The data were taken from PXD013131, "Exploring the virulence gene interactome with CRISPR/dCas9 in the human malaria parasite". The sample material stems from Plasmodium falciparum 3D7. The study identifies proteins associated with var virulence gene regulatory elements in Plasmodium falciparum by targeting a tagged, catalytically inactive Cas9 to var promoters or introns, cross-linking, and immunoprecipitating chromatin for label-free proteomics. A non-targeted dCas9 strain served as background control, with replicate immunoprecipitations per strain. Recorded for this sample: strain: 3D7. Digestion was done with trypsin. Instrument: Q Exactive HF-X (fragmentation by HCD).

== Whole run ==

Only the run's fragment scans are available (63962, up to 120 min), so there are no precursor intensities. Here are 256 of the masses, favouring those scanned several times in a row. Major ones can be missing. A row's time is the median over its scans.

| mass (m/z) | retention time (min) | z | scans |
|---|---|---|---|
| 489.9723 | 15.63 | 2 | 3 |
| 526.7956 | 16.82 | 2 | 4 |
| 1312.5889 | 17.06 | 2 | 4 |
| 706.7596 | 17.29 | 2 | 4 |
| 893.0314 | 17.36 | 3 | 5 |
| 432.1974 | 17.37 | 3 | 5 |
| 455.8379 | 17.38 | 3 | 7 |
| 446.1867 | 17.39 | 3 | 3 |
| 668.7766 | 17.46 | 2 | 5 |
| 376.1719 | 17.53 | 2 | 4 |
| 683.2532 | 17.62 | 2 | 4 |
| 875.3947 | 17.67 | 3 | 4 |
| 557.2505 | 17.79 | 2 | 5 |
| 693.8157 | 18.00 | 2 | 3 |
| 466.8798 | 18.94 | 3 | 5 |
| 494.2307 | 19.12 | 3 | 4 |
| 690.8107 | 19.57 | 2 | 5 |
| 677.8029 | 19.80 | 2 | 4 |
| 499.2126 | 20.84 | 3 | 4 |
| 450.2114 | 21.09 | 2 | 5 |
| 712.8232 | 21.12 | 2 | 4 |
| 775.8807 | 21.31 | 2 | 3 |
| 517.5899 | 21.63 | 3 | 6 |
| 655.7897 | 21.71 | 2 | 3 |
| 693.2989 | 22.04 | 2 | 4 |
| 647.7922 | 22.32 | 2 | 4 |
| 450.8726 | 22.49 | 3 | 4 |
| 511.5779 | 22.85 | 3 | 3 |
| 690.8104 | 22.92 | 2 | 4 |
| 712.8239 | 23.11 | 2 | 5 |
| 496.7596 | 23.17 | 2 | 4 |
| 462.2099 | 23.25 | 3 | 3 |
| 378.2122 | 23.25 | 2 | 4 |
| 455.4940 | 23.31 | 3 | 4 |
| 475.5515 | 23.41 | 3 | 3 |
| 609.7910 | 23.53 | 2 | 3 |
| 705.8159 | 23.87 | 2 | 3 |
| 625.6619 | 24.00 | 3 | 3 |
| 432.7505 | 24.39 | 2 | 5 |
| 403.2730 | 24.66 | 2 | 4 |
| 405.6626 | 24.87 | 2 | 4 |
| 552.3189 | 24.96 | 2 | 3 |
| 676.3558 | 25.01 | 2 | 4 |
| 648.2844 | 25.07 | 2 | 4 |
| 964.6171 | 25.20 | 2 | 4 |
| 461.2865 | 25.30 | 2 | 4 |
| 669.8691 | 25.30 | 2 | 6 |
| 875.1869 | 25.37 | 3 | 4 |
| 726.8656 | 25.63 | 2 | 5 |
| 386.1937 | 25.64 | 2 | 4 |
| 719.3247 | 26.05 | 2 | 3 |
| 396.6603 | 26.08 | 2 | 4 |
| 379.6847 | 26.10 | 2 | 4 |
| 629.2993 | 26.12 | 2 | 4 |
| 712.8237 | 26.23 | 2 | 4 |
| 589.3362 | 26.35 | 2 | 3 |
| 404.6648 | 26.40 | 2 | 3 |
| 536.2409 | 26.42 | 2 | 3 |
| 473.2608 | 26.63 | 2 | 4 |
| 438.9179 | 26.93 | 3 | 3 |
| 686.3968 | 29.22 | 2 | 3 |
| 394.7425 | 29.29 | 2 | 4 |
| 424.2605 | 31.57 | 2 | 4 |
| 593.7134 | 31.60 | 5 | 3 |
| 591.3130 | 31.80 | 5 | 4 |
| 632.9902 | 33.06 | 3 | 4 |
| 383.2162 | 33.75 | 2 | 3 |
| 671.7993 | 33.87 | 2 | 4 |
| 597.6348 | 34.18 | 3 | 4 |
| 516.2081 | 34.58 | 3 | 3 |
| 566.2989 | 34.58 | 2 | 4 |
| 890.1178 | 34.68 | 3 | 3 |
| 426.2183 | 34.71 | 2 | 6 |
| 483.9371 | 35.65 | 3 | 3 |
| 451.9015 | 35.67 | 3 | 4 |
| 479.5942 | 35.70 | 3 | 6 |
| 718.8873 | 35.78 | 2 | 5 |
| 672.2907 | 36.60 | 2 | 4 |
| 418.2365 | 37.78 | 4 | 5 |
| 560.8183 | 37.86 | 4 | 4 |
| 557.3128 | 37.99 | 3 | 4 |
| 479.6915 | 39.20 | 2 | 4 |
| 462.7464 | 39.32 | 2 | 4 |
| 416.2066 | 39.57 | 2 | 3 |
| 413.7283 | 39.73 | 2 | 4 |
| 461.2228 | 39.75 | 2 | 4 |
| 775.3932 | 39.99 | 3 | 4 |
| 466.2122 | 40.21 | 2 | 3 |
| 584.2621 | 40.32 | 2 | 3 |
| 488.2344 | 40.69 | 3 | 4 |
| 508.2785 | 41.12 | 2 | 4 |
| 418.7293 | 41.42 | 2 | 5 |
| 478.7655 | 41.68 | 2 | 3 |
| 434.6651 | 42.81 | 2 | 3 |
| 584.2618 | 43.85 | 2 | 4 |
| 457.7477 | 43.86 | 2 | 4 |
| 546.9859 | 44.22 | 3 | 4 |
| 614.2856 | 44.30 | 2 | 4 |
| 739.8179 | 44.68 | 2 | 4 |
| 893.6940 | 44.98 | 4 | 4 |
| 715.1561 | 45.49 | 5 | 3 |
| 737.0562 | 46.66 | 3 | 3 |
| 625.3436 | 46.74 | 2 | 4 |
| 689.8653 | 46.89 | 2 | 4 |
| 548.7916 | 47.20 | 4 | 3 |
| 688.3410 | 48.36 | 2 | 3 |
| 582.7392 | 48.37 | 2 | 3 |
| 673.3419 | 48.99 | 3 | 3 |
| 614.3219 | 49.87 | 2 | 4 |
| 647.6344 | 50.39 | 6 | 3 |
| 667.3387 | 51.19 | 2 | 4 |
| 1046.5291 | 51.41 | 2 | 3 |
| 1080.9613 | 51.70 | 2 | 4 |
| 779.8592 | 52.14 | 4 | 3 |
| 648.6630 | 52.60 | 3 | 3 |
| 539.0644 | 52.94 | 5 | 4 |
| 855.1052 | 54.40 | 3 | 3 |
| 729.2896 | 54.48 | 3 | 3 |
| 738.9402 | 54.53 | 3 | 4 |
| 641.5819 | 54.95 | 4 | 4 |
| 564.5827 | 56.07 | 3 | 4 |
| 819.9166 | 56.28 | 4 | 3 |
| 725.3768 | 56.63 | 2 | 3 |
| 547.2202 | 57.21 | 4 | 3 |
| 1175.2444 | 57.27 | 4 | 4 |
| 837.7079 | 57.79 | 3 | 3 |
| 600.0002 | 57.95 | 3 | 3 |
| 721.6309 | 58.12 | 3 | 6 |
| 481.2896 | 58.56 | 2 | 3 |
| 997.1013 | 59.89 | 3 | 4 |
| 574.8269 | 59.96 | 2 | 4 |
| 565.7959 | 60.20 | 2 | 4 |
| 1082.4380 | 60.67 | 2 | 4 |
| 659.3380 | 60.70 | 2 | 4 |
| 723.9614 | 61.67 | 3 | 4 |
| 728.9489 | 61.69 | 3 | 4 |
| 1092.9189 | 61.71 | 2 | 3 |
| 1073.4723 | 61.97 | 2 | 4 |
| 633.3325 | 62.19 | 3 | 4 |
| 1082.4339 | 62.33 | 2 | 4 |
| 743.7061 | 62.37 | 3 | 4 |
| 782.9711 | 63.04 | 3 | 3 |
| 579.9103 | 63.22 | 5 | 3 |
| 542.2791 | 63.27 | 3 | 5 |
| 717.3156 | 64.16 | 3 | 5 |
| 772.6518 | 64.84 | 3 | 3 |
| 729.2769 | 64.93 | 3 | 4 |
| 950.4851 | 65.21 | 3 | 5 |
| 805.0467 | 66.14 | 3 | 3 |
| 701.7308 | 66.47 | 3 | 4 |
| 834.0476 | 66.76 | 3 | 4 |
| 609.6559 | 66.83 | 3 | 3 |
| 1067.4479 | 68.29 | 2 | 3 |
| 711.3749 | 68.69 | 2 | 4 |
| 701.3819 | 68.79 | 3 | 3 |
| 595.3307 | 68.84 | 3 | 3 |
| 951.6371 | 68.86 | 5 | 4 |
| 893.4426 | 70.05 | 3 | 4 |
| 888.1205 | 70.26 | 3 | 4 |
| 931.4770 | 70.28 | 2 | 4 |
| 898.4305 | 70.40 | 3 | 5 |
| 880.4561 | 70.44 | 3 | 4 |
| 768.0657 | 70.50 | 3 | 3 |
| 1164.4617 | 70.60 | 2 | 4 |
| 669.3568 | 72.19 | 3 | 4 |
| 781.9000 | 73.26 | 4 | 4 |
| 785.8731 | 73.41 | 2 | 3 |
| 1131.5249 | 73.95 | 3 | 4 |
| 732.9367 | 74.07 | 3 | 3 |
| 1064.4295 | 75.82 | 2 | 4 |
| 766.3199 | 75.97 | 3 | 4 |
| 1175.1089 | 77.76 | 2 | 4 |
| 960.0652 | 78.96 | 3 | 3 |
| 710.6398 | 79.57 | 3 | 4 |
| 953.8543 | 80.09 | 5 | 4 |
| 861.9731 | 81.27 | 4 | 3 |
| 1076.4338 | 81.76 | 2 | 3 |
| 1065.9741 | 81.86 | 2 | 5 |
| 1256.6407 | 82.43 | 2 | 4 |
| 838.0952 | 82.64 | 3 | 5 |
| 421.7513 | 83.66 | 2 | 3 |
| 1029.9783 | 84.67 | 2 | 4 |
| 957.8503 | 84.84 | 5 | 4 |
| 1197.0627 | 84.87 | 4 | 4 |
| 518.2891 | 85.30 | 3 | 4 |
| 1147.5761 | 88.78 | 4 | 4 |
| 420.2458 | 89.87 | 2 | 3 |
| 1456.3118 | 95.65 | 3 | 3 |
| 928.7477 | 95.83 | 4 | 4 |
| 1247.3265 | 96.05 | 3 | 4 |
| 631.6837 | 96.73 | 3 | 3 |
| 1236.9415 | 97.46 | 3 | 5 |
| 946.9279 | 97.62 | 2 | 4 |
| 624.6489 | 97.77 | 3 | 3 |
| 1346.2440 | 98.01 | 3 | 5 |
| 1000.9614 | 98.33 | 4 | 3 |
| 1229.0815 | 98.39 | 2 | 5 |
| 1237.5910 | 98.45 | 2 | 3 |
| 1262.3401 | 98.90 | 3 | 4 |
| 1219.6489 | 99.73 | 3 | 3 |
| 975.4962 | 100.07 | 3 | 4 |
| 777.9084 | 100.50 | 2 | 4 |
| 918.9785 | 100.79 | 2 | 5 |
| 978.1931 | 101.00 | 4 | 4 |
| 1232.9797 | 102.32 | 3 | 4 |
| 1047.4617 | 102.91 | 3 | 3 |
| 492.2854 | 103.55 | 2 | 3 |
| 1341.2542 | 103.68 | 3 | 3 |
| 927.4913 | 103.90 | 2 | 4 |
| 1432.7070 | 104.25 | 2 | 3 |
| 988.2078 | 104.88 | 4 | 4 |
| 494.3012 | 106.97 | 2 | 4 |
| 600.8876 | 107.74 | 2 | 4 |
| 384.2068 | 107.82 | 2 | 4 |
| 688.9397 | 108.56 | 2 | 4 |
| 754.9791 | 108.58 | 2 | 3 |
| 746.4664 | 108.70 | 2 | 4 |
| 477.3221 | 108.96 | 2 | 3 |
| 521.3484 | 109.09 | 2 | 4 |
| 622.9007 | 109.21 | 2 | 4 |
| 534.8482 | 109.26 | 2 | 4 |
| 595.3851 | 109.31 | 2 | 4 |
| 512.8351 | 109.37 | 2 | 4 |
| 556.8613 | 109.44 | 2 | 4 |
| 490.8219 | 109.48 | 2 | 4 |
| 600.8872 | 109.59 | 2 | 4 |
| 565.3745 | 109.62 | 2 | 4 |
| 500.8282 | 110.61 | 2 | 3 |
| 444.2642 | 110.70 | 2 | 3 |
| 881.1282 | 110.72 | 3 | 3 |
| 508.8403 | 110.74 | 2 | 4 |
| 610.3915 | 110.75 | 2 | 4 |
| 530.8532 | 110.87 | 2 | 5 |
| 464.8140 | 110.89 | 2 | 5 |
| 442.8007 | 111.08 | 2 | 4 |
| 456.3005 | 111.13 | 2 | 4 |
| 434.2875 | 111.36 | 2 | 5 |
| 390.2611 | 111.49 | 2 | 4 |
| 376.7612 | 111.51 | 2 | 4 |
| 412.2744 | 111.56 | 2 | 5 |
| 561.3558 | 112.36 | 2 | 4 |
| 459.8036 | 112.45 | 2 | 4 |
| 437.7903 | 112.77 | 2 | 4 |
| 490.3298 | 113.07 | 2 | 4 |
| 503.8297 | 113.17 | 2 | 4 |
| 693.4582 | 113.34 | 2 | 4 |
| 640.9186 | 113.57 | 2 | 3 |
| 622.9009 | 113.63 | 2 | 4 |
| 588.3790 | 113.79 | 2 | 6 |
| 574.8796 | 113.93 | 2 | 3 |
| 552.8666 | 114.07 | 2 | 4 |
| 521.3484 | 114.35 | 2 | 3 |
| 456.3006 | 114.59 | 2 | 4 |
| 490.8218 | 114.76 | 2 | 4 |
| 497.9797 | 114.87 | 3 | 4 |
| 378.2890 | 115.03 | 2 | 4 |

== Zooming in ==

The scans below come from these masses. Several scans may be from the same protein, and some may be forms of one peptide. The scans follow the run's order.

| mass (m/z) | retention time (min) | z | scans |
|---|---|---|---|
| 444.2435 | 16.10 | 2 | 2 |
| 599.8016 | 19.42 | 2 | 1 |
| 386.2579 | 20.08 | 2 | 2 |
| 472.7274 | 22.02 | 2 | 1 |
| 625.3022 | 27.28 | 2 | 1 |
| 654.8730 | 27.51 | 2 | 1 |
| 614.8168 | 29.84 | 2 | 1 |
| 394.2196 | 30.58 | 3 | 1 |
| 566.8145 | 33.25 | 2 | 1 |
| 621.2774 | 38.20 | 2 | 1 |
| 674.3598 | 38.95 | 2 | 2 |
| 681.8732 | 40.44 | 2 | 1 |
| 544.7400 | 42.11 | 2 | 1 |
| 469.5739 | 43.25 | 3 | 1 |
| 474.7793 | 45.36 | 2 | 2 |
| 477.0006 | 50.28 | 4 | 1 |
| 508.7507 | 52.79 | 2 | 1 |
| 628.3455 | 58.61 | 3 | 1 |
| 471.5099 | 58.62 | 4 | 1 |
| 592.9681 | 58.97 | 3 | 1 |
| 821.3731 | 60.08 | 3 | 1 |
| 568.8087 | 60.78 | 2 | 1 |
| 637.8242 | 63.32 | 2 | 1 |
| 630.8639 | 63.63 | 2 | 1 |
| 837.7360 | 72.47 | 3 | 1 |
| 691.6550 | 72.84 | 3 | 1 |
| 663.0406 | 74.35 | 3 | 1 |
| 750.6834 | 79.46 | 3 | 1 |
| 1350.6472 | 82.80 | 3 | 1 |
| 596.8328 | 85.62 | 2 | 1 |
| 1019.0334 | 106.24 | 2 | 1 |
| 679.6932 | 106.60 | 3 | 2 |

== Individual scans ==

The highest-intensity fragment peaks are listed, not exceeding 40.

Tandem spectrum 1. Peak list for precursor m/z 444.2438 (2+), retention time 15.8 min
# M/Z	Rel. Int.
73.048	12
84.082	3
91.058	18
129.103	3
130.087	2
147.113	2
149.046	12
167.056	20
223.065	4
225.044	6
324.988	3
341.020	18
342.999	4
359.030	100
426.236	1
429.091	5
Potential peptides: not identified

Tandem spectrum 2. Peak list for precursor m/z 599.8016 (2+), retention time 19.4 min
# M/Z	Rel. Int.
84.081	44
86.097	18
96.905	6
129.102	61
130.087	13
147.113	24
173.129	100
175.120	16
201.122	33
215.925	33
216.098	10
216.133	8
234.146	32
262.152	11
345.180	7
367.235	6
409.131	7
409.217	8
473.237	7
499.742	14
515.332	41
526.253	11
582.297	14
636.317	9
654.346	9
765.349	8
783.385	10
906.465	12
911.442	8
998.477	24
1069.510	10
Potential peptides:
* SLSQEKYESK (99%)
Source protein: Lysine decarboxylase-like protein, putative (PF3D7_0413700, Q8I1V0)
Annotation: y1 = 147.11, y2 = 234.15, y4 = 526.25, y5 = 654.35, y6 = 783.39, y7 = 911.44, y8 = 998.48, y8^2 = 499.74, b2 = 201.12, y1-H2O = 129.10, y1-NH3 = 130.09, y2-H2O = 216.13, y3-H2O = 345.18, a2 = 173.13, internal SQ = 216.10, internal SQEK = 473.24, K-NH3 immonium = 84.08, L/I immonium = 86.10

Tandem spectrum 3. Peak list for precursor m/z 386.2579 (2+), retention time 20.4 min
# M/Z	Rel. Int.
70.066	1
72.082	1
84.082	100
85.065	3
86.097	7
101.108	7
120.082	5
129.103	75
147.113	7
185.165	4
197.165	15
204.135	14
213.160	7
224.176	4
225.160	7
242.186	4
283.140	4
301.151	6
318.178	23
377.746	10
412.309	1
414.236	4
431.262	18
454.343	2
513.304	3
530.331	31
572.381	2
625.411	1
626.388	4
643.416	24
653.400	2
Potential peptides:
* KLLVGNK (65%)
Source protein: Ras-related protein Rab-1A (PF3D7_0513800, Q8I3W9), if the peptide is right
Annotation: y1 = 147.11, y3 = 318.18, y5 = 530.33, y6 = 643.42, b2 = 242.19, b4 = 454.34, b6 = 625.41, y1-H2O = 129.10, y3-NH3 = 301.15, y5-NH3 = 513.30, y6-NH3 = 626.39, b2-H2O = 224.18, b2-NH3 = 225.16, a1 = 101.11, p-NH3^2 = 377.75, V immonium = 72.08, K-NH3 immonium = 84.08, L/I immonium = 86.10

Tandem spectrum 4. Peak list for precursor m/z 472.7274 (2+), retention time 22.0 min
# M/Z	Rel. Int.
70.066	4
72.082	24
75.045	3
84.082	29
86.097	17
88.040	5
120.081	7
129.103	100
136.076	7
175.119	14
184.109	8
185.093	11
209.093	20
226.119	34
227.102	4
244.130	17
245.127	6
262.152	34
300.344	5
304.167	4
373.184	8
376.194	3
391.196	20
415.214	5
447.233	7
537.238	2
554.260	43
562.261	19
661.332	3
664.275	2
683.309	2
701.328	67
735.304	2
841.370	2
Potential peptides:
* DKFYESR (99%)
Source protein: Single-strand telomeric DNA-binding protein GBP2, putative (PF3D7_1006800, Q8IJX3)
Annotation: y1 = 175.12, y2 = 262.15, y5 = 701.33, y6^2 = 415.21, b2 = 244.13, b3 = 391.20, b4 = 554.26, b5 = 683.31, y2-NH3 = 245.13, b2-H2O = 226.12, b2-NH3 = 227.10, b3-H2O = 373.18, b4-NH3 = 537.24, a1 = 88.04, K-NH3 immonium = 84.08, F immonium = 120.08, Y immonium = 136.08

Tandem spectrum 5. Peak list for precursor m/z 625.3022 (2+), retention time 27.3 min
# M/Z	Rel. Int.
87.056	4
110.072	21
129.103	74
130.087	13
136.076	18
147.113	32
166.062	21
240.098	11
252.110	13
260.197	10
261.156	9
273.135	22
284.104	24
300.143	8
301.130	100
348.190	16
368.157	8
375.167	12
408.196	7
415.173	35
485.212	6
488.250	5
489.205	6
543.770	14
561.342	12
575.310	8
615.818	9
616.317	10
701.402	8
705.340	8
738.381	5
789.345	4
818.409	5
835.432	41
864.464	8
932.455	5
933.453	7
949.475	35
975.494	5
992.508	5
Potential peptides:
* YHNPYNISNK (99%)
Source protein: Cytoadherence linked asexual protein 9 (PF3D7_0935800, Q8I2G2)
Annotation: y1 = 147.11, y2 = 261.16, y3 = 348.19, y5 = 575.31, y6 = 738.38, y7 = 835.43, y8 = 949.48, y9^2 = 543.77, b2 = 301.13, b3 = 415.17, y1-H2O = 129.10, y1-NH3 = 130.09, y7-NH3 = 818.41, y8-NH3 = 932.46, a2 = 273.14, internal HN = 252.11, internal NPY = 375.17, internal PYNI = 488.25, N immonium = 87.06, H immonium = 110.07, Y immonium = 136.08

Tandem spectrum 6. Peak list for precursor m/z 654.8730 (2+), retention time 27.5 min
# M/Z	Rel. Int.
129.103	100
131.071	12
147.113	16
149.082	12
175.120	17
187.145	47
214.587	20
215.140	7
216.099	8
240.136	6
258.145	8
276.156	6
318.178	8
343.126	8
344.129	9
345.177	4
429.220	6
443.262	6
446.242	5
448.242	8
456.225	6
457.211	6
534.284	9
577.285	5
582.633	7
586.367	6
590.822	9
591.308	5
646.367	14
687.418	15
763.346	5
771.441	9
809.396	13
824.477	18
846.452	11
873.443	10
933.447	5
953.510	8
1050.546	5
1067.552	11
Potential peptides:
* KLNEHTINALR (99%)
Source protein: Cytoadherence linked asexual protein 9 (PF3D7_0935800, Q8I2G2)
Annotation: y1 = 175.12, y5 = 586.37, y6 = 687.42, y7 = 824.48, y8 = 953.51, y9 = 1067.55, y9^2 = 534.28, y10^2 = 590.82, y9-NH3 = 1050.55, p-NH3^2 = 646.37

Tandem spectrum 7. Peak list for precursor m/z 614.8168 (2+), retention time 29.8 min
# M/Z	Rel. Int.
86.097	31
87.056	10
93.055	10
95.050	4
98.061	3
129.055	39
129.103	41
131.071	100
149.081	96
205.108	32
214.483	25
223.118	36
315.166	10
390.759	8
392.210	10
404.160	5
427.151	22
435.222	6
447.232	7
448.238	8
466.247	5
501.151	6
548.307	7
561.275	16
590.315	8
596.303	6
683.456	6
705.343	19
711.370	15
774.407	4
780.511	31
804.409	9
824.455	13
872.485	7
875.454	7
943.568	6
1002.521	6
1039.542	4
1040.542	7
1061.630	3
Potential peptides:
* STSQIYINSSK with an M+1 precursor (90%)
Source protein: MCL1 domain-containing protein, putative (PF3D7_1305000, Q8IER6)
Annotation: y4 = 435.22, y5 = 548.31, y6 = 711.37, y7 = 824.46, y9 = 1039.54, y1-H2O = 129.10, L/I immonium = 86.10, N immonium = 87.06, y9 iso1 = 1040.54

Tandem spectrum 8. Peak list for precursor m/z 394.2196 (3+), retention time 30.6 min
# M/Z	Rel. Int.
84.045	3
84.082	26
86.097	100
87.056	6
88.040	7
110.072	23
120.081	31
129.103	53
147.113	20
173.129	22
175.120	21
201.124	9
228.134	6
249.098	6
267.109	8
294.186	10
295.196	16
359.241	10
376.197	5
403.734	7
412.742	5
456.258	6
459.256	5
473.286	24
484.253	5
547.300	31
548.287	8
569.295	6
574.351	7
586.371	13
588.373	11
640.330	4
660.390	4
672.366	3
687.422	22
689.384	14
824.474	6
Compared with scan 6, the neutral mass is about 128.09 Da lighter. Shared peaks include scan 6's y1, y5, y6 and y7.
Potential peptides:
* LNEHTINALR (99%)
Source protein: Cytoadherence linked asexual protein 9 (PF3D7_0935800, Q8I2G2)
Annotation: y1 = 175.12, y3 = 359.24, y4 = 473.29, y5 = 586.37, y6 = 687.42, y7 = 824.47, y7^2 = 412.74, b2 = 228.13, y4-NH3 = 456.26, y7-H2O^2 = 403.73, internal EH-H2O = 249.10, internal EH = 267.11, E-H2O immonium = 84.05, L/I immonium = 86.10, N immonium = 87.06, H immonium = 110.07

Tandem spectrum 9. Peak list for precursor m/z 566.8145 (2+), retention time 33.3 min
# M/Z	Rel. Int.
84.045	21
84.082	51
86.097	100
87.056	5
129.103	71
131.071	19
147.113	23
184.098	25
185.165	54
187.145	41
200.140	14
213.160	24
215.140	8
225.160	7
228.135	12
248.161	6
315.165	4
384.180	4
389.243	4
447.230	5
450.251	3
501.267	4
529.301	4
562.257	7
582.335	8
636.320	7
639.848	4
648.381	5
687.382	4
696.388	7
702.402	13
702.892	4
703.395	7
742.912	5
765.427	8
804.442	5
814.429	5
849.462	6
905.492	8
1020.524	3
Potential peptides:
* INTTNSIIEK (75%)
Source protein: Actin-like protein, putative (PF3D7_1103600, Q8IIW6), if the peptide is right
Annotation: y1 = 147.11, y3 = 389.24, y6 = 703.40, y7 = 804.44, y8 = 905.49, b2 = 228.14, y1-H2O = 129.10, y9-H2O^2 = 501.27, a2 = 200.14, internal NSI = 315.17, E-H2O immonium = 84.05, K-NH3 immonium = 84.08, L/I immonium = 86.10, N immonium = 87.06

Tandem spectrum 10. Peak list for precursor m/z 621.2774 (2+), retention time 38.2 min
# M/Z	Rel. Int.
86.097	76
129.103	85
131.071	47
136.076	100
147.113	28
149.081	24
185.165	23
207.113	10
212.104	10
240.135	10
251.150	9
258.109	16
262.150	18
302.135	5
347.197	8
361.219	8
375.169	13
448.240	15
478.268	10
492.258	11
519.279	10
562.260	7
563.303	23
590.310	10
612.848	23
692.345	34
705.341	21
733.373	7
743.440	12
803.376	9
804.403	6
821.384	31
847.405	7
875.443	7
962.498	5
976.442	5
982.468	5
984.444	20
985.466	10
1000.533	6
Potential peptides:
* EGAYEEAMVSR (99%)
Source protein: Cytoadherence linked asexual protein 9 (PF3D7_0935800, Q8I2G2)
Annotation: y2 = 262.15, y3 = 361.22, y4 = 492.26, y5 = 563.30, y6 = 692.35, y7 = 821.38, y8 = 984.44, b3 = 258.11, y7-H2O = 803.38, Y immonium = 136.08

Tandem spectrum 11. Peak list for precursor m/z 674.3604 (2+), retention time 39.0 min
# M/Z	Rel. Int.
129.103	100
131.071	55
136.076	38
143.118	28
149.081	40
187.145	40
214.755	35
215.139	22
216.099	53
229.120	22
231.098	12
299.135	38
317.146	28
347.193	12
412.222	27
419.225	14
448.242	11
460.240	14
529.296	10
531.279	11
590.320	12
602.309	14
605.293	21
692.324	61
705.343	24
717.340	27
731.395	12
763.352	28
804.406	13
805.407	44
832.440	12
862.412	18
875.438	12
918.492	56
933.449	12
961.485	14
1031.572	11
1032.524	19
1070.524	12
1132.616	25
Potential peptides:
* SQTILISGESGAGK (99%)
Source protein: Myosin F, putative (PF3D7_1329100, Q8IE50)
Annotation: y5 = 419.23, y7 = 605.29, y8 = 692.32, y9 = 805.41, y10 = 918.49, y11 = 1031.57, y12 = 1132.62, b2 = 216.10, b3 = 317.15, y1-H2O = 129.10, b3-H2O = 299.14, b4-H2O = 412.22

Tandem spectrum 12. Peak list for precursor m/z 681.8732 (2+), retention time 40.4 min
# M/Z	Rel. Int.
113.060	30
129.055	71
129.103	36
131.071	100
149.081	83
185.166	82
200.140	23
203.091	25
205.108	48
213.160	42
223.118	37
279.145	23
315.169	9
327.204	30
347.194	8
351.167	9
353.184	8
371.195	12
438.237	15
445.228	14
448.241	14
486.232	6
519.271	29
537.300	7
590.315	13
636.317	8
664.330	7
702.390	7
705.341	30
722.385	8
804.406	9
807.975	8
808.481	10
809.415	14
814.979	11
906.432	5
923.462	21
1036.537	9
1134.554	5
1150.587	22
Potential peptides:
* IVNLNSGQVYQK (99%)
Source protein: Myosin F, putative (PF3D7_1329100, Q8IE50)
Annotation: y3 = 438.24, y4 = 537.30, y6 = 722.39, y7 = 809.42, y8 = 923.46, y9 = 1036.54, y10 = 1150.59, b2 = 213.16, b3 = 327.20, y1-H2O = 129.10, y6-NH3^2 = 353.18, y8-NH3 = 906.43, a2 = 185.17, internal LNS = 315.17

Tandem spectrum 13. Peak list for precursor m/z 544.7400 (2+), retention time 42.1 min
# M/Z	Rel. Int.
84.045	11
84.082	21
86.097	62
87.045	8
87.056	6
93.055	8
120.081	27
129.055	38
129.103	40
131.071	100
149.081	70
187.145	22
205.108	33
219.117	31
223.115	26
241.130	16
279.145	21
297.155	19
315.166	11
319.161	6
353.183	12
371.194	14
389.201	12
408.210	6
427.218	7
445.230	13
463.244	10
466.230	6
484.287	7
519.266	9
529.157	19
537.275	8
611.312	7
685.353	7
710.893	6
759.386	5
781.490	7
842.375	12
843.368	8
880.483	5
Potential peptides:
* M(ox)VFNDFDGK (90%)
Source protein: Cytoadherence linked asexual protein 9 (PF3D7_0935800, Q8I2G2)
Annotation: y3 = 319.16, y4 = 466.23, y7 = 842.38, y1-H2O = 129.10, a2 = 219.12, K-NH3 immonium = 84.08, N immonium = 87.06, F immonium = 120.08

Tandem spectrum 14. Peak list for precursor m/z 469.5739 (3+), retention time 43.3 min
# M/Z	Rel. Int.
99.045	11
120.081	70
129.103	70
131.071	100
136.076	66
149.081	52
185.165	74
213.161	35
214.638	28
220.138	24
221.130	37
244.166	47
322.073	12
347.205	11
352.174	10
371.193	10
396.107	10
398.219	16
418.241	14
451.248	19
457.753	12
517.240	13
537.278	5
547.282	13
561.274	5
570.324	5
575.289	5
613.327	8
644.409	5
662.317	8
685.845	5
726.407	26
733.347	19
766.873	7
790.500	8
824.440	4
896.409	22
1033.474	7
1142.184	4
Potential peptides:
* IFLHYADEATAR (99%)
Source protein: Splicing factor U2AF large subunit, putative (PF3D7_1468800, Q8IKE9)
Annotation: y3 = 347.21, y4 = 418.24, y5 = 547.28, y6 = 662.32, y7 = 733.35, y8 = 896.41, y9 = 1033.47, y9^2 = 517.24, internal FLH = 398.22, F immonium = 120.08, Y immonium = 136.08

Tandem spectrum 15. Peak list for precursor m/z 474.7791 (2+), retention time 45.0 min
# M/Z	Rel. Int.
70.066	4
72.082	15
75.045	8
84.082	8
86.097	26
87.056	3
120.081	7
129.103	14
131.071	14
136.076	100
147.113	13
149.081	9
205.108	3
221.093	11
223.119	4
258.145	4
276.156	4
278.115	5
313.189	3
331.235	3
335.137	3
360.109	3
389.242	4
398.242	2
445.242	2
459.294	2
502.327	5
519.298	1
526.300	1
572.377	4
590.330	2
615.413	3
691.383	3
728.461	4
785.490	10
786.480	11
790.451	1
Potential peptides:
* YGGVLQAIK (99%)
Source protein: Myosin F, putative (PF3D7_1329100, Q8IE50)
Annotation: y1 = 147.11, y3 = 331.24, y4 = 459.29, y5 = 572.38, y7 = 728.46, y8 = 785.49, b2 = 221.09, b3 = 278.12, y1-H2O = 129.10, internal LQA = 313.19, internal GVLQ = 398.24, V immonium = 72.08, K-NH3 immonium = 84.08, L/I immonium = 86.10, Y immonium = 136.08
Likely interfering peptide: YGNILLEK, 2+, precursor 475.27. Ions: y2 = 276.16, b3 = 335.14, y3 = 389.24, y4 = 502.33, y5 = 615.41, y7 = 786.48

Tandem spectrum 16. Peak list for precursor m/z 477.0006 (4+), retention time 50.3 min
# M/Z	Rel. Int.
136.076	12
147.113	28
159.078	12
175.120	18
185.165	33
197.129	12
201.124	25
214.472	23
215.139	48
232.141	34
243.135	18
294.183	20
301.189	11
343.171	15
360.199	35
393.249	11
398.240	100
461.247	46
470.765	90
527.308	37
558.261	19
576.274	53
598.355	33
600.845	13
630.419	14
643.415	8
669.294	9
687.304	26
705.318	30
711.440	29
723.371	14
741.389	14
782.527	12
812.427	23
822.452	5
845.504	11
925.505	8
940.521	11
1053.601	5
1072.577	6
Potential peptides:
* KAGDVVRVDIFEDTQGR (99%)
Source protein: Single-strand telomeric DNA-binding protein GBP2, putative (PF3D7_1006800, Q8IJX3)
Annotation: y1 = 175.12, y2 = 232.14, y3 = 360.20, y4 = 461.25, y5 = 576.27, y6 = 705.32, b9 = 940.52, b9^2 = 470.77, b10 = 1053.60, b10^2 = 527.31, b11^2 = 600.85, y3-NH3 = 343.17, y5-H2O = 558.26, y6-H2O = 687.30
Likely interfering peptide: EIISLPPGK, 2+, precursor 477.29. Ions: y1 = 147.11, b2 = 243.14, y3 = 301.19, y4 = 398.24, y6 = 598.36, y7 = 711.44

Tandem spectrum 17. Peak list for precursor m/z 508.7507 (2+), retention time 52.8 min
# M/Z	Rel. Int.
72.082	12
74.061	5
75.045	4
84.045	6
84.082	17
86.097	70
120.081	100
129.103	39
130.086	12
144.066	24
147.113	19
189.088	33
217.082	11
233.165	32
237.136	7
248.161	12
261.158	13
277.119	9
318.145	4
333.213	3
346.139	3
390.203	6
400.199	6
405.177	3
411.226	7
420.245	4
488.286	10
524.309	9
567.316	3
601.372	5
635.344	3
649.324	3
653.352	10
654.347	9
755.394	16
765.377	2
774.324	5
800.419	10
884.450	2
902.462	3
Potential peptides:
* DTFELYTK (99%)
Source protein: Cytoadherence linked asexual protein 9 (PF3D7_0935800, Q8I2G2)
Annotation: y1 = 147.11, y2 = 248.16, y3 = 411.23, y4 = 524.31, y5 = 653.35, y6 = 800.42, b2 = 217.08, y1-H2O = 129.10, y1-NH3 = 130.09, y5-H2O = 635.34, y7-NH3 = 884.45, b3-H2O = 346.14, a2 = 189.09, internal FE = 277.12, internal FEL = 390.20, T immonium = 74.06, E-H2O immonium = 84.05, K-NH3 immonium = 84.08, L/I immonium = 86.10, F immonium = 120.08

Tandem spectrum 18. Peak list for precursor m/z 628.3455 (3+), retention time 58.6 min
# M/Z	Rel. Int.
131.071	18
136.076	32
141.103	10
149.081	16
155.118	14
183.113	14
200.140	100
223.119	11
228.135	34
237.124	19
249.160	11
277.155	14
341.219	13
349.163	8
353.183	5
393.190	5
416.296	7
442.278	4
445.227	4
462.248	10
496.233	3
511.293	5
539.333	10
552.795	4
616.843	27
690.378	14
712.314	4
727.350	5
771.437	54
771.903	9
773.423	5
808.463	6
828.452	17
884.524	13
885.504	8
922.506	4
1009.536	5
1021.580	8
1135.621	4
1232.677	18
Potential peptides:
* NILYFPNHLPEELRK (99%)
Source protein: Cytoadherence linked asexual protein 9 (PF3D7_0935800, Q8I2G2)
Annotation: y3 = 416.30, y6 = 771.44, y7 = 884.52, y8 = 1021.58, y8^2 = 511.29, y9 = 1135.62, y10 = 1232.68, y10^2 = 616.84, y11^2 = 690.38, y12^2 = 771.90, y13^2 = 828.45, b2 = 228.14, b3 = 341.22, a2 = 200.14, internal LY-CO = 249.16, internal LY = 277.16, internal PNH = 349.16, internal PNHL = 462.25, internal FPNH = 496.23, Y immonium = 136.08

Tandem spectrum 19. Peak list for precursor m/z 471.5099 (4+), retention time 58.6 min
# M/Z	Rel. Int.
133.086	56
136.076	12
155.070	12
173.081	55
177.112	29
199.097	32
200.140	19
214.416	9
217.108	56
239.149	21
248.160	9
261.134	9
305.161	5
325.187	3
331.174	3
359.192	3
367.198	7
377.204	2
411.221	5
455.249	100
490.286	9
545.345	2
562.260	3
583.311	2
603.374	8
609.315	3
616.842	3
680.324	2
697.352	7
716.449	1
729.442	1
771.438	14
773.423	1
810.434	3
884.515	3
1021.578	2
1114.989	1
The same neutral mass as scan 18, in a different charge state and at about the same time. Shared peaks include scan 18's y6, y7, y8 and y10^2.
Potential peptides:
* NILYFPNHLPEELRK (90%)
Source protein: Cytoadherence linked asexual protein 9 (PF3D7_0935800, Q8I2G2)
Annotation: y4 = 545.35, y6 = 771.44, y7 = 884.52, y8 = 1021.58, y10^2 = 616.84, a2 = 200.14, Y immonium = 136.08
Likely interfering peptide: DLKPENILLETK, 3+, precursor 471.61. Ions: y2 = 248.16, y3 = 377.20, y4 = 490.29, b5 = 583.31, y5 = 603.37, b6 = 697.35, b7 = 810.43

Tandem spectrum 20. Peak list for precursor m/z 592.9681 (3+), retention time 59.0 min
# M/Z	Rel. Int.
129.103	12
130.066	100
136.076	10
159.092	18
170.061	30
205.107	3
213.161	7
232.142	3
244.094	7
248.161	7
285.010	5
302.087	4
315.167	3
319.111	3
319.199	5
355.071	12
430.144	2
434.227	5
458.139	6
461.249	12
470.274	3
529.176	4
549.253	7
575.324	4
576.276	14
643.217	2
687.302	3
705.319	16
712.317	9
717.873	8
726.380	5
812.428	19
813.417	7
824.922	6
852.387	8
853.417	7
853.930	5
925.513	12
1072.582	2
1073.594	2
Compared with scan 16, the neutral mass is about 128.09 Da lighter. Shared peaks include that scan's y2, y4, y5 and y6. Shifted by that mass: that scan's b9 to 812.43 (b8 here), b10 to 925.51 (b9 here).
Potential peptides:
* AGDVVRVDIFEDTQGR (99%)
Source protein: Single-strand telomeric DNA-binding protein GBP2, putative (PF3D7_1006800, Q8IJX3)
Annotation: y2 = 232.14, y4 = 461.25, y5 = 576.28, y6 = 705.32, y7 = 852.39, y12^2 = 717.87, y14^2 = 824.92, b3 = 244.09, b8 = 812.43, b9 = 925.51, b10 = 1072.58, y6-H2O = 687.30, internal DVVR = 470.27, b10 iso1 = 1073.59

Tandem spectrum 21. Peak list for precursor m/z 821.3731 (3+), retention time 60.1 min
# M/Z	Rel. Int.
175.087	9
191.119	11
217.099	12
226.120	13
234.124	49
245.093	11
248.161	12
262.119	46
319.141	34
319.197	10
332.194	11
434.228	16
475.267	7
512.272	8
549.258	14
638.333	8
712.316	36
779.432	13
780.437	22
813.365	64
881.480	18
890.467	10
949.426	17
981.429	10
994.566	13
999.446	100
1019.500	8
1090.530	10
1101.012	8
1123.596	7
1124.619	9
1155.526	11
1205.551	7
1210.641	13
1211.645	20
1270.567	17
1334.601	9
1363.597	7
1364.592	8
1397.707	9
Potential peptides:
* NFGFVTFNNSEDAENAMNKANK (90%)
Source protein: Transformer-2 protein homolog beta, putative (PF3D7_1002400.1, Q8IK12)
Annotation: y3 = 332.19, y8 = 890.47, y9 = 1019.50, y10 = 1090.53, y11 = 1205.55, y12 = 1334.60, y17^2 = 949.43, y20^2 = 1101.01, b2 = 262.12, b3 = 319.14, b2-NH3 = 245.09, a2 = 234.12

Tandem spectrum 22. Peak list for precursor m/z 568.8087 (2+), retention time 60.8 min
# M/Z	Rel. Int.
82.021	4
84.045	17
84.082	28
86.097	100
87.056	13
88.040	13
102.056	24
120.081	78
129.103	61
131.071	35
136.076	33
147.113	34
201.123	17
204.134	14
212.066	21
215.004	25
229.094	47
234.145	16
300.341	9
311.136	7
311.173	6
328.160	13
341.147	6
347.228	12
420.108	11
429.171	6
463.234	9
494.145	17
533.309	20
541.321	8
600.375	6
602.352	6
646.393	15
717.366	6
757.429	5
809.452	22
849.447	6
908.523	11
Potential peptides:
* NNVYIWLSK (99%)
Source protein: Pre-mRNA-splicing factor SYF1, putative (PF3D7_1235900, A0A144A2S8)
Annotation: y1 = 147.11, y2 = 234.15, y3 = 347.23, y4 = 533.31, y5 = 646.39, y6 = 809.45, y7 = 908.52, b2 = 229.09, b3 = 328.16, y1-H2O = 129.10, b2-NH3 = 212.07, b3-NH3 = 311.14, a1 = 87.06, internal LS = 201.12, internal YIW = 463.23, K-NH3 immonium = 84.08, L/I immonium = 86.10, Y immonium = 136.08

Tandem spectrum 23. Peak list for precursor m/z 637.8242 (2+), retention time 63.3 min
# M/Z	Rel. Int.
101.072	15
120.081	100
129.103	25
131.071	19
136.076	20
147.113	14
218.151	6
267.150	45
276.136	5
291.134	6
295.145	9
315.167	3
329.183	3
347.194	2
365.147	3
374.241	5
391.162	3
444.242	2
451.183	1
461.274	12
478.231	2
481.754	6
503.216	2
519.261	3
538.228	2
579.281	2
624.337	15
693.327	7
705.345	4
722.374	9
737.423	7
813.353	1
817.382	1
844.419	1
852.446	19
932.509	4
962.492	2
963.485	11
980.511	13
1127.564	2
Potential peptides:
* FFQDIYSNIK (99%)
Source protein: Cyclin-dependent kinases regulatory subunit (PF3D7_0105800, Q8I283)
Annotation: y1 = 147.11, y3 = 374.24, y4 = 461.27, y5 = 624.34, y6 = 737.42, y7 = 852.45, y8 = 980.51, y9 = 1127.56, b2 = 295.15, b4 = 538.23, y1-H2O = 129.10, y4-NH3 = 444.24, y8-H2O = 962.49, y8-NH3 = 963.49, y8-H2O^2 = 481.75, a2 = 267.15, internal FQ = 276.14, internal SNI = 315.17, internal YSN = 365.15, internal FQD = 391.16, internal IYSN = 478.23, Q immonium = 101.07, F immonium = 120.08, Y immonium = 136.08

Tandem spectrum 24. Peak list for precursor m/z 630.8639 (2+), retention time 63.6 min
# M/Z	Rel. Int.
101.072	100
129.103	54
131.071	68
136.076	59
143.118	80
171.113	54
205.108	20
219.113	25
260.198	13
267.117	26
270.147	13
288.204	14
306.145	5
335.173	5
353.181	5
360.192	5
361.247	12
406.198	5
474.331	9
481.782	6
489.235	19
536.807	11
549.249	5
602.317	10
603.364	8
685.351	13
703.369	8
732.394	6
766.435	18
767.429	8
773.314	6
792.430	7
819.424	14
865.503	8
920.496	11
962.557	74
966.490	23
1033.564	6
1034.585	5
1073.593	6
Potential peptides:
* GLQPVYEITLK (99%)
Source protein: Myosin F, putative (PF3D7_1329100, Q8IE50)
Annotation: y2 = 260.20, y3 = 361.25, y4 = 474.33, y6 = 766.44, y7 = 865.50, y8 = 962.56, y8^2 = 481.78, b2 = 171.11, y1-H2O = 129.10, y9-NH3 = 1073.59, y9-H2O^2 = 536.81, a2 = 143.12, internal PVY = 360.19, internal YEI = 406.20, internal PVYE = 489.24, internal PVYEI = 602.32, internal PVYEIT = 703.37, Q immonium = 101.07, Y immonium = 136.08

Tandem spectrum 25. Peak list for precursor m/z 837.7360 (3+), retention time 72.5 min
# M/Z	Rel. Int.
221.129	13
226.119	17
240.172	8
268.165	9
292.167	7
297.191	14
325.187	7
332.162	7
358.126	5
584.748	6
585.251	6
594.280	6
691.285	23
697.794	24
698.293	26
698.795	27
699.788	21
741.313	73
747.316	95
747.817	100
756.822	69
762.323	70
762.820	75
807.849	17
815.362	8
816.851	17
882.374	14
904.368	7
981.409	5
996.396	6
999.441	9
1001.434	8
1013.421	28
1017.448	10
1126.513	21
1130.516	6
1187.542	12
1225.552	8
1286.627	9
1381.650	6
Potential peptides:
* NEDNSSKELIGVVIMENEYEAK (90%)
Source protein: Single-strand telomeric DNA-binding protein GBP2, putative (PF3D7_1006800, Q8IJX3)
Annotation: y7 = 882.37, y8 = 1013.42, y9 = 1126.51, y12 = 1381.65, b8 = 904.37, b9 = 1017.45, b10 = 1130.52, b11 = 1187.54, b11^2 = 594.28, b12 = 1286.63, y8-NH3 = 996.40, b9-H2O = 999.44

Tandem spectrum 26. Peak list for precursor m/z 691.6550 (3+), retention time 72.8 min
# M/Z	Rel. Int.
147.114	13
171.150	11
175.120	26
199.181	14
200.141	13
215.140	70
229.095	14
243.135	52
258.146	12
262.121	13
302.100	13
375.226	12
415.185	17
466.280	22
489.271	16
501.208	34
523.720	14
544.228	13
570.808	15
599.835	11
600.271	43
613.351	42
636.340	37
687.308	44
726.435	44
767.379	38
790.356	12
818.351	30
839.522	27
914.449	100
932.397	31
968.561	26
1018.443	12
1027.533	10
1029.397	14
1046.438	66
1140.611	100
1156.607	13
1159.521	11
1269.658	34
Potential peptides:
* RNDDVSMNNIFMFNVEK (99%)
Source protein: Cytoadherence linked asexual protein 9 (PF3D7_0935800, Q8I2G2)
Annotation: y1 = 147.11, y3 = 375.23, y4 = 489.27, y5 = 636.34, y6 = 767.38, y7 = 914.45, y8 = 1027.53, b4 = 501.21, b5 = 600.27, b6 = 687.31, b7 = 818.35, b8 = 932.40, b9 = 1046.44, b9^2 = 523.72, b10 = 1159.52, y2-H2O = 258.15, a7 = 790.36, a9 = 1018.44, internal NN = 229.10, internal FN = 262.12

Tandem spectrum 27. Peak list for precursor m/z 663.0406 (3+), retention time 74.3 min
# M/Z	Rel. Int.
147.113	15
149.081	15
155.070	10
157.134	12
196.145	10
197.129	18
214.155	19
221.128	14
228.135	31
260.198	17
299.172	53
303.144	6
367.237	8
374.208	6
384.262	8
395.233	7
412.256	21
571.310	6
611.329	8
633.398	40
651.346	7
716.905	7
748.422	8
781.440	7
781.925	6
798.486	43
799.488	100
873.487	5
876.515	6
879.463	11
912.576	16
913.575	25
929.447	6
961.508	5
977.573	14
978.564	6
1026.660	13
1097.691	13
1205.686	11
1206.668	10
Potential peptides:
* QLALENIDITKDPYILK (99%)
Source protein: Splicing factor 3A subunit 2, putative (PF3D7_0619900, C6KT39)
Annotation: y1 = 147.11, y2 = 260.20, y5 = 633.40, y6 = 748.42, y7 = 876.52, y8 = 977.57, y10 = 1205.69, y12^2 = 716.91, y13^2 = 781.44, y15^2 = 873.49, b6-H2O = 651.35, b8-H2O = 879.46, a2 = 214.16, internal PYI = 374.21

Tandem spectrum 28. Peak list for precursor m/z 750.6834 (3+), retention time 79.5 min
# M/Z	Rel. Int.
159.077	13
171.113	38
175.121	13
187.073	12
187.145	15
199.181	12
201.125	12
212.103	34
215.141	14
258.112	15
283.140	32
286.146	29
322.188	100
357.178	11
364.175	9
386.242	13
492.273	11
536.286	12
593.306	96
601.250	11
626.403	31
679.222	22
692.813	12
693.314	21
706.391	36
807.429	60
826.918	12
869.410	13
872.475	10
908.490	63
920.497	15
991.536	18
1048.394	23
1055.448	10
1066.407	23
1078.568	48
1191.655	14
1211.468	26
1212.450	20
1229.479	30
Potential peptides:
* FSDDHFTESYITTIGVDFR (99%)
Source protein: Ras-related protein Rab-1A (PF3D7_0513800, Q8I3W9)
Annotation: y1 = 175.12, y2 = 322.19, y4 = 536.29, y5 = 593.31, y6 = 706.39, y7 = 807.43, y8 = 908.49, b9 = 1066.41, b10 = 1229.48, b9-H2O = 1048.39, b10-H2O = 1211.47, internal IG = 171.11, internal IT-CO = 187.15, internal IT = 215.14

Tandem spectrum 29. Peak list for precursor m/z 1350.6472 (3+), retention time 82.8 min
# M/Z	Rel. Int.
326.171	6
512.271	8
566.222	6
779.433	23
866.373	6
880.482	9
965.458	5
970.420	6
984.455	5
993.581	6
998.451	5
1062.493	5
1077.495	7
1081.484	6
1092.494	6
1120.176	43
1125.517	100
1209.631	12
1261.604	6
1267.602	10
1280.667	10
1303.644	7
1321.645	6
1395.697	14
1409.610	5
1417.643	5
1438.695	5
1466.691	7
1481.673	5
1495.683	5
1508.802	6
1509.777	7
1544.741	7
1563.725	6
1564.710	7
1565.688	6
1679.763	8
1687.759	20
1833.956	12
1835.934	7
Potential peptides: no peptide assigned

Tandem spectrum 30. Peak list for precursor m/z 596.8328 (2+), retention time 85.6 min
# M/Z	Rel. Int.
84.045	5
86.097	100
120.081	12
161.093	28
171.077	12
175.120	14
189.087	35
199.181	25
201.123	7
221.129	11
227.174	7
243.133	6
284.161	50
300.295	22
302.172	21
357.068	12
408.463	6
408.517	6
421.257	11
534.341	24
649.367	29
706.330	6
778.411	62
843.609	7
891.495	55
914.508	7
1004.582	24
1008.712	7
Potential peptides:
* TSLLEDLFVR (99%)
Source protein: Myosin F, putative (PF3D7_1329100, Q8IE50)
Annotation: y1 = 175.12, y3 = 421.26, y4 = 534.34, y5 = 649.37, y6 = 778.41, y7 = 891.50, y8 = 1004.58, b2 = 189.09, b3 = 302.17, b2-H2O = 171.08, b3-H2O = 284.16, a2 = 161.09, internal LL-CO = 199.18, internal SL = 201.12, internal LL = 227.17, internal LE = 243.13, E-H2O immonium = 84.05, L/I immonium = 86.10, F immonium = 120.08

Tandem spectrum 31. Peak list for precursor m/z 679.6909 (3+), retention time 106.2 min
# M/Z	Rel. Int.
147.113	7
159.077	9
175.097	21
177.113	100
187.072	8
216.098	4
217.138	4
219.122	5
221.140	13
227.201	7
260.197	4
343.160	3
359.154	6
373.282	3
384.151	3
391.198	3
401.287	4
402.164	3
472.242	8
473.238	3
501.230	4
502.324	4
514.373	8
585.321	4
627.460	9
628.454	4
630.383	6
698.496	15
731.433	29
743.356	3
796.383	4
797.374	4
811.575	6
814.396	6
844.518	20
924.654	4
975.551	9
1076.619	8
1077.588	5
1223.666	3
Potential peptides:
* DATNVELAFTMITQELIK (99%)
Source protein: Ras-related protein Rab-1A (PF3D7_0513800, Q8I3W9)
Annotation: y1 = 147.11, y2 = 260.20, y3 = 373.28, y4 = 502.32, y5 = 630.38, y6 = 731.43, y7 = 844.52, y8 = 975.55, y9 = 1076.62, y10 = 1223.67, b2 = 187.07, b4 = 402.16, b5 = 501.23, b7 = 743.36, b8 = 814.40, b4-H2O = 384.15, b8-H2O = 796.38, b8-NH3 = 797.37, a2 = 159.08, a5 = 473.24, internal NVE = 343.16, internal TQE = 359.15, internal ITQE = 472.24

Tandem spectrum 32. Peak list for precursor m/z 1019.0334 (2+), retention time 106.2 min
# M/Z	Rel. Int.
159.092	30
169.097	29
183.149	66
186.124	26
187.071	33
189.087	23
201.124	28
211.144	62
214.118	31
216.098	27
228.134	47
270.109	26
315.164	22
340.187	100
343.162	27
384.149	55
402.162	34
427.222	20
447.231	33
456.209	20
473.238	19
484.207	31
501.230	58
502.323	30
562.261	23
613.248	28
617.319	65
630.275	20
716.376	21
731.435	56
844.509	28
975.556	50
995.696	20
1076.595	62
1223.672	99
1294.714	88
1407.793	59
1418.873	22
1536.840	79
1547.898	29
Same neutral mass as scan 31, in a different charge state and at about the same time. Recurring here: that scan's b4, b5, y4, y6, y7, y8, y9 and y10.
Potential peptides:
* DATNVELAFTMITQELIK (99%)
Source protein: Ras-related protein Rab-1A (PF3D7_0513800, Q8I3W9)
Annotation: y4 = 502.32, y6 = 731.44, y7 = 844.51, y8 = 975.56, y9 = 1076.60, y10 = 1223.67, y11 = 1294.71, y12 = 1407.79, y13 = 1536.84, b2 = 187.07, b4 = 402.16, b5 = 501.23, b6 = 630.28, b3-H2O = 270.11, b4-H2O = 384.15, b5-NH3 = 484.21, b6-NH3 = 613.25, a5 = 473.24, internal NV-CO = 186.12, internal NV = 214.12, internal TN = 216.10, internal TNV = 315.16, internal NVE = 343.16, internal TMIT = 447.23

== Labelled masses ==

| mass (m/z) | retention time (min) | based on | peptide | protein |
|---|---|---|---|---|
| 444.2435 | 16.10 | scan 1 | unknown | - |
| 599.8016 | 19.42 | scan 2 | SLSQEKYESK | Lysine decarboxylase-like protein, putative (Q8I1V0) |
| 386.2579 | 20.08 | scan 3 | KLLVGNK (uncertain) | Ras-related protein Rab-1A (Q8I3W9), if the peptide is right |
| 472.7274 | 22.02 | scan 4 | DKFYESR | Single-strand telomeric DNA-binding protein GBP2, putative (Q8IJX3) |
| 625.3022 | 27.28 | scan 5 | YHNPYNISNK | Cytoadherence linked asexual protein 9 (Q8I2G2) |
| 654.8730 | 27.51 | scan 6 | KLNEHTINALR | Cytoadherence linked asexual protein 9 (Q8I2G2) |
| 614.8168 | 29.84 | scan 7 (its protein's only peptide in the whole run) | STSQIYINSSK with an M+1 precursor | MCL1 domain-containing protein, putative (Q8IER6) (rests on one peptide) |
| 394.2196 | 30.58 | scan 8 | LNEHTINALR | Cytoadherence linked asexual protein 9 (Q8I2G2) |
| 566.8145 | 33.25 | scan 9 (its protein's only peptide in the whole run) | INTTNSIIEK (uncertain) | Actin-like protein, putative (Q8IIW6), if the peptide is right (rests on one peptide) |
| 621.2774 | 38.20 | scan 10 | EGAYEEAMVSR | Cytoadherence linked asexual protein 9 (Q8I2G2) |
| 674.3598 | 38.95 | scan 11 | SQTILISGESGAGK | Myosin F, putative (Q8IE50) |
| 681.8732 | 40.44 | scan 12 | IVNLNSGQVYQK | Myosin F, putative (Q8IE50) |
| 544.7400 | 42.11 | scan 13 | M(ox)VFNDFDGK | Cytoadherence linked asexual protein 9 (Q8I2G2) |
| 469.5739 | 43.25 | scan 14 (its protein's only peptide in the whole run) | IFLHYADEATAR | Splicing factor U2AF large subunit, putative (Q8IKE9) (rests on one peptide) |
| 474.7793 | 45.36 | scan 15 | YGGVLQAIK | Myosin F, putative (Q8IE50) |
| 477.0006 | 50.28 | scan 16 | KAGDVVRVDIFEDTQGR | Single-strand telomeric DNA-binding protein GBP2, putative (Q8IJX3) |
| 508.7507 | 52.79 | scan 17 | DTFELYTK | Cytoadherence linked asexual protein 9 (Q8I2G2) |
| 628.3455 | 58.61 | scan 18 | NILYFPNHLPEELRK | Cytoadherence linked asexual protein 9 (Q8I2G2) |
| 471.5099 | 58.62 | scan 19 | NILYFPNHLPEELRK | Cytoadherence linked asexual protein 9 (Q8I2G2) |
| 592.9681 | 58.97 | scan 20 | AGDVVRVDIFEDTQGR | Single-strand telomeric DNA-binding protein GBP2, putative (Q8IJX3) |
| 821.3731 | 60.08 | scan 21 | NFGFVTFNNSEDAENAMNKANK | Transformer-2 protein homolog beta, putative (Q8IK12) |
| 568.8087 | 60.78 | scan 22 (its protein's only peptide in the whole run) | NNVYIWLSK | Pre-mRNA-splicing factor SYF1, putative (A0A144A2S8) (rests on one peptide) |
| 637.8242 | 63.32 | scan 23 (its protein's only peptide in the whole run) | FFQDIYSNIK | Cyclin-dependent kinases regulatory subunit (Q8I283) (rests on one peptide) |
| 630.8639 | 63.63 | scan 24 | GLQPVYEITLK | Myosin F, putative (Q8IE50) |
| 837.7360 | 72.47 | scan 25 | NEDNSSKELIGVVIMENEYEAK | Single-strand telomeric DNA-binding protein GBP2, putative (Q8IJX3) |
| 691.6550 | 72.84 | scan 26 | RNDDVSMNNIFMFNVEK | Cytoadherence linked asexual protein 9 (Q8I2G2) |
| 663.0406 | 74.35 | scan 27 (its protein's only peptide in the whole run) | QLALENIDITKDPYILK | Splicing factor 3A subunit 2, putative (C6KT39) (rests on one peptide) |
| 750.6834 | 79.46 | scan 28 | FSDDHFTESYITTIGVDFR | Ras-related protein Rab-1A (Q8I3W9) |
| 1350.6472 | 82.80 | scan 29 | unknown | - |
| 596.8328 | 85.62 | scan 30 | TSLLEDLFVR | Myosin F, putative (Q8IE50) |
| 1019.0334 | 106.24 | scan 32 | DATNVELAFTMITQELIK | Ras-related protein Rab-1A (Q8I3W9) |
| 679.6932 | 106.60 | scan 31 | DATNVELAFTMITQELIK | Ras-related protein Rab-1A (Q8I3W9) |

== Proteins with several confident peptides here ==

- Scans 4, 16, 20 and 25: 4 peptides of Single-strand telomeric DNA-binding protein GBP2, putative (PF3D7_1006800, Q8IJX3). These scans cover residues 34-50, 106-112 and 201-222 of its 246 residues.
- Scans 5, 6, 8, 10, 13, 17, 18, 19 and 26: 8 peptides of Cytoadherence linked asexual protein 9 (PF3D7_0935800, Q8I2G2). These scans cover residues 176-186, 783-792, 798-805, 909-925, 1099-1107, 1128-1142 and 1244-1254 of its 1340 residues.
- Scans 11, 12, 15, 24 and 30: 5 peptides of Myosin F, putative (PF3D7_1329100, Q8IE50). These scans cover residues 153-166, 735-743, 1401-1410, 1748-1758 and 1967-1978 of its 2160 residues.
- Scans 28, 31 and 32: 2 peptides of Ras-related protein Rab-1A (PF3D7_0513800, Q8I3W9). These scans cover residues 32-50 and 158-175 of its 207 residues. Scan 3 may belong here too.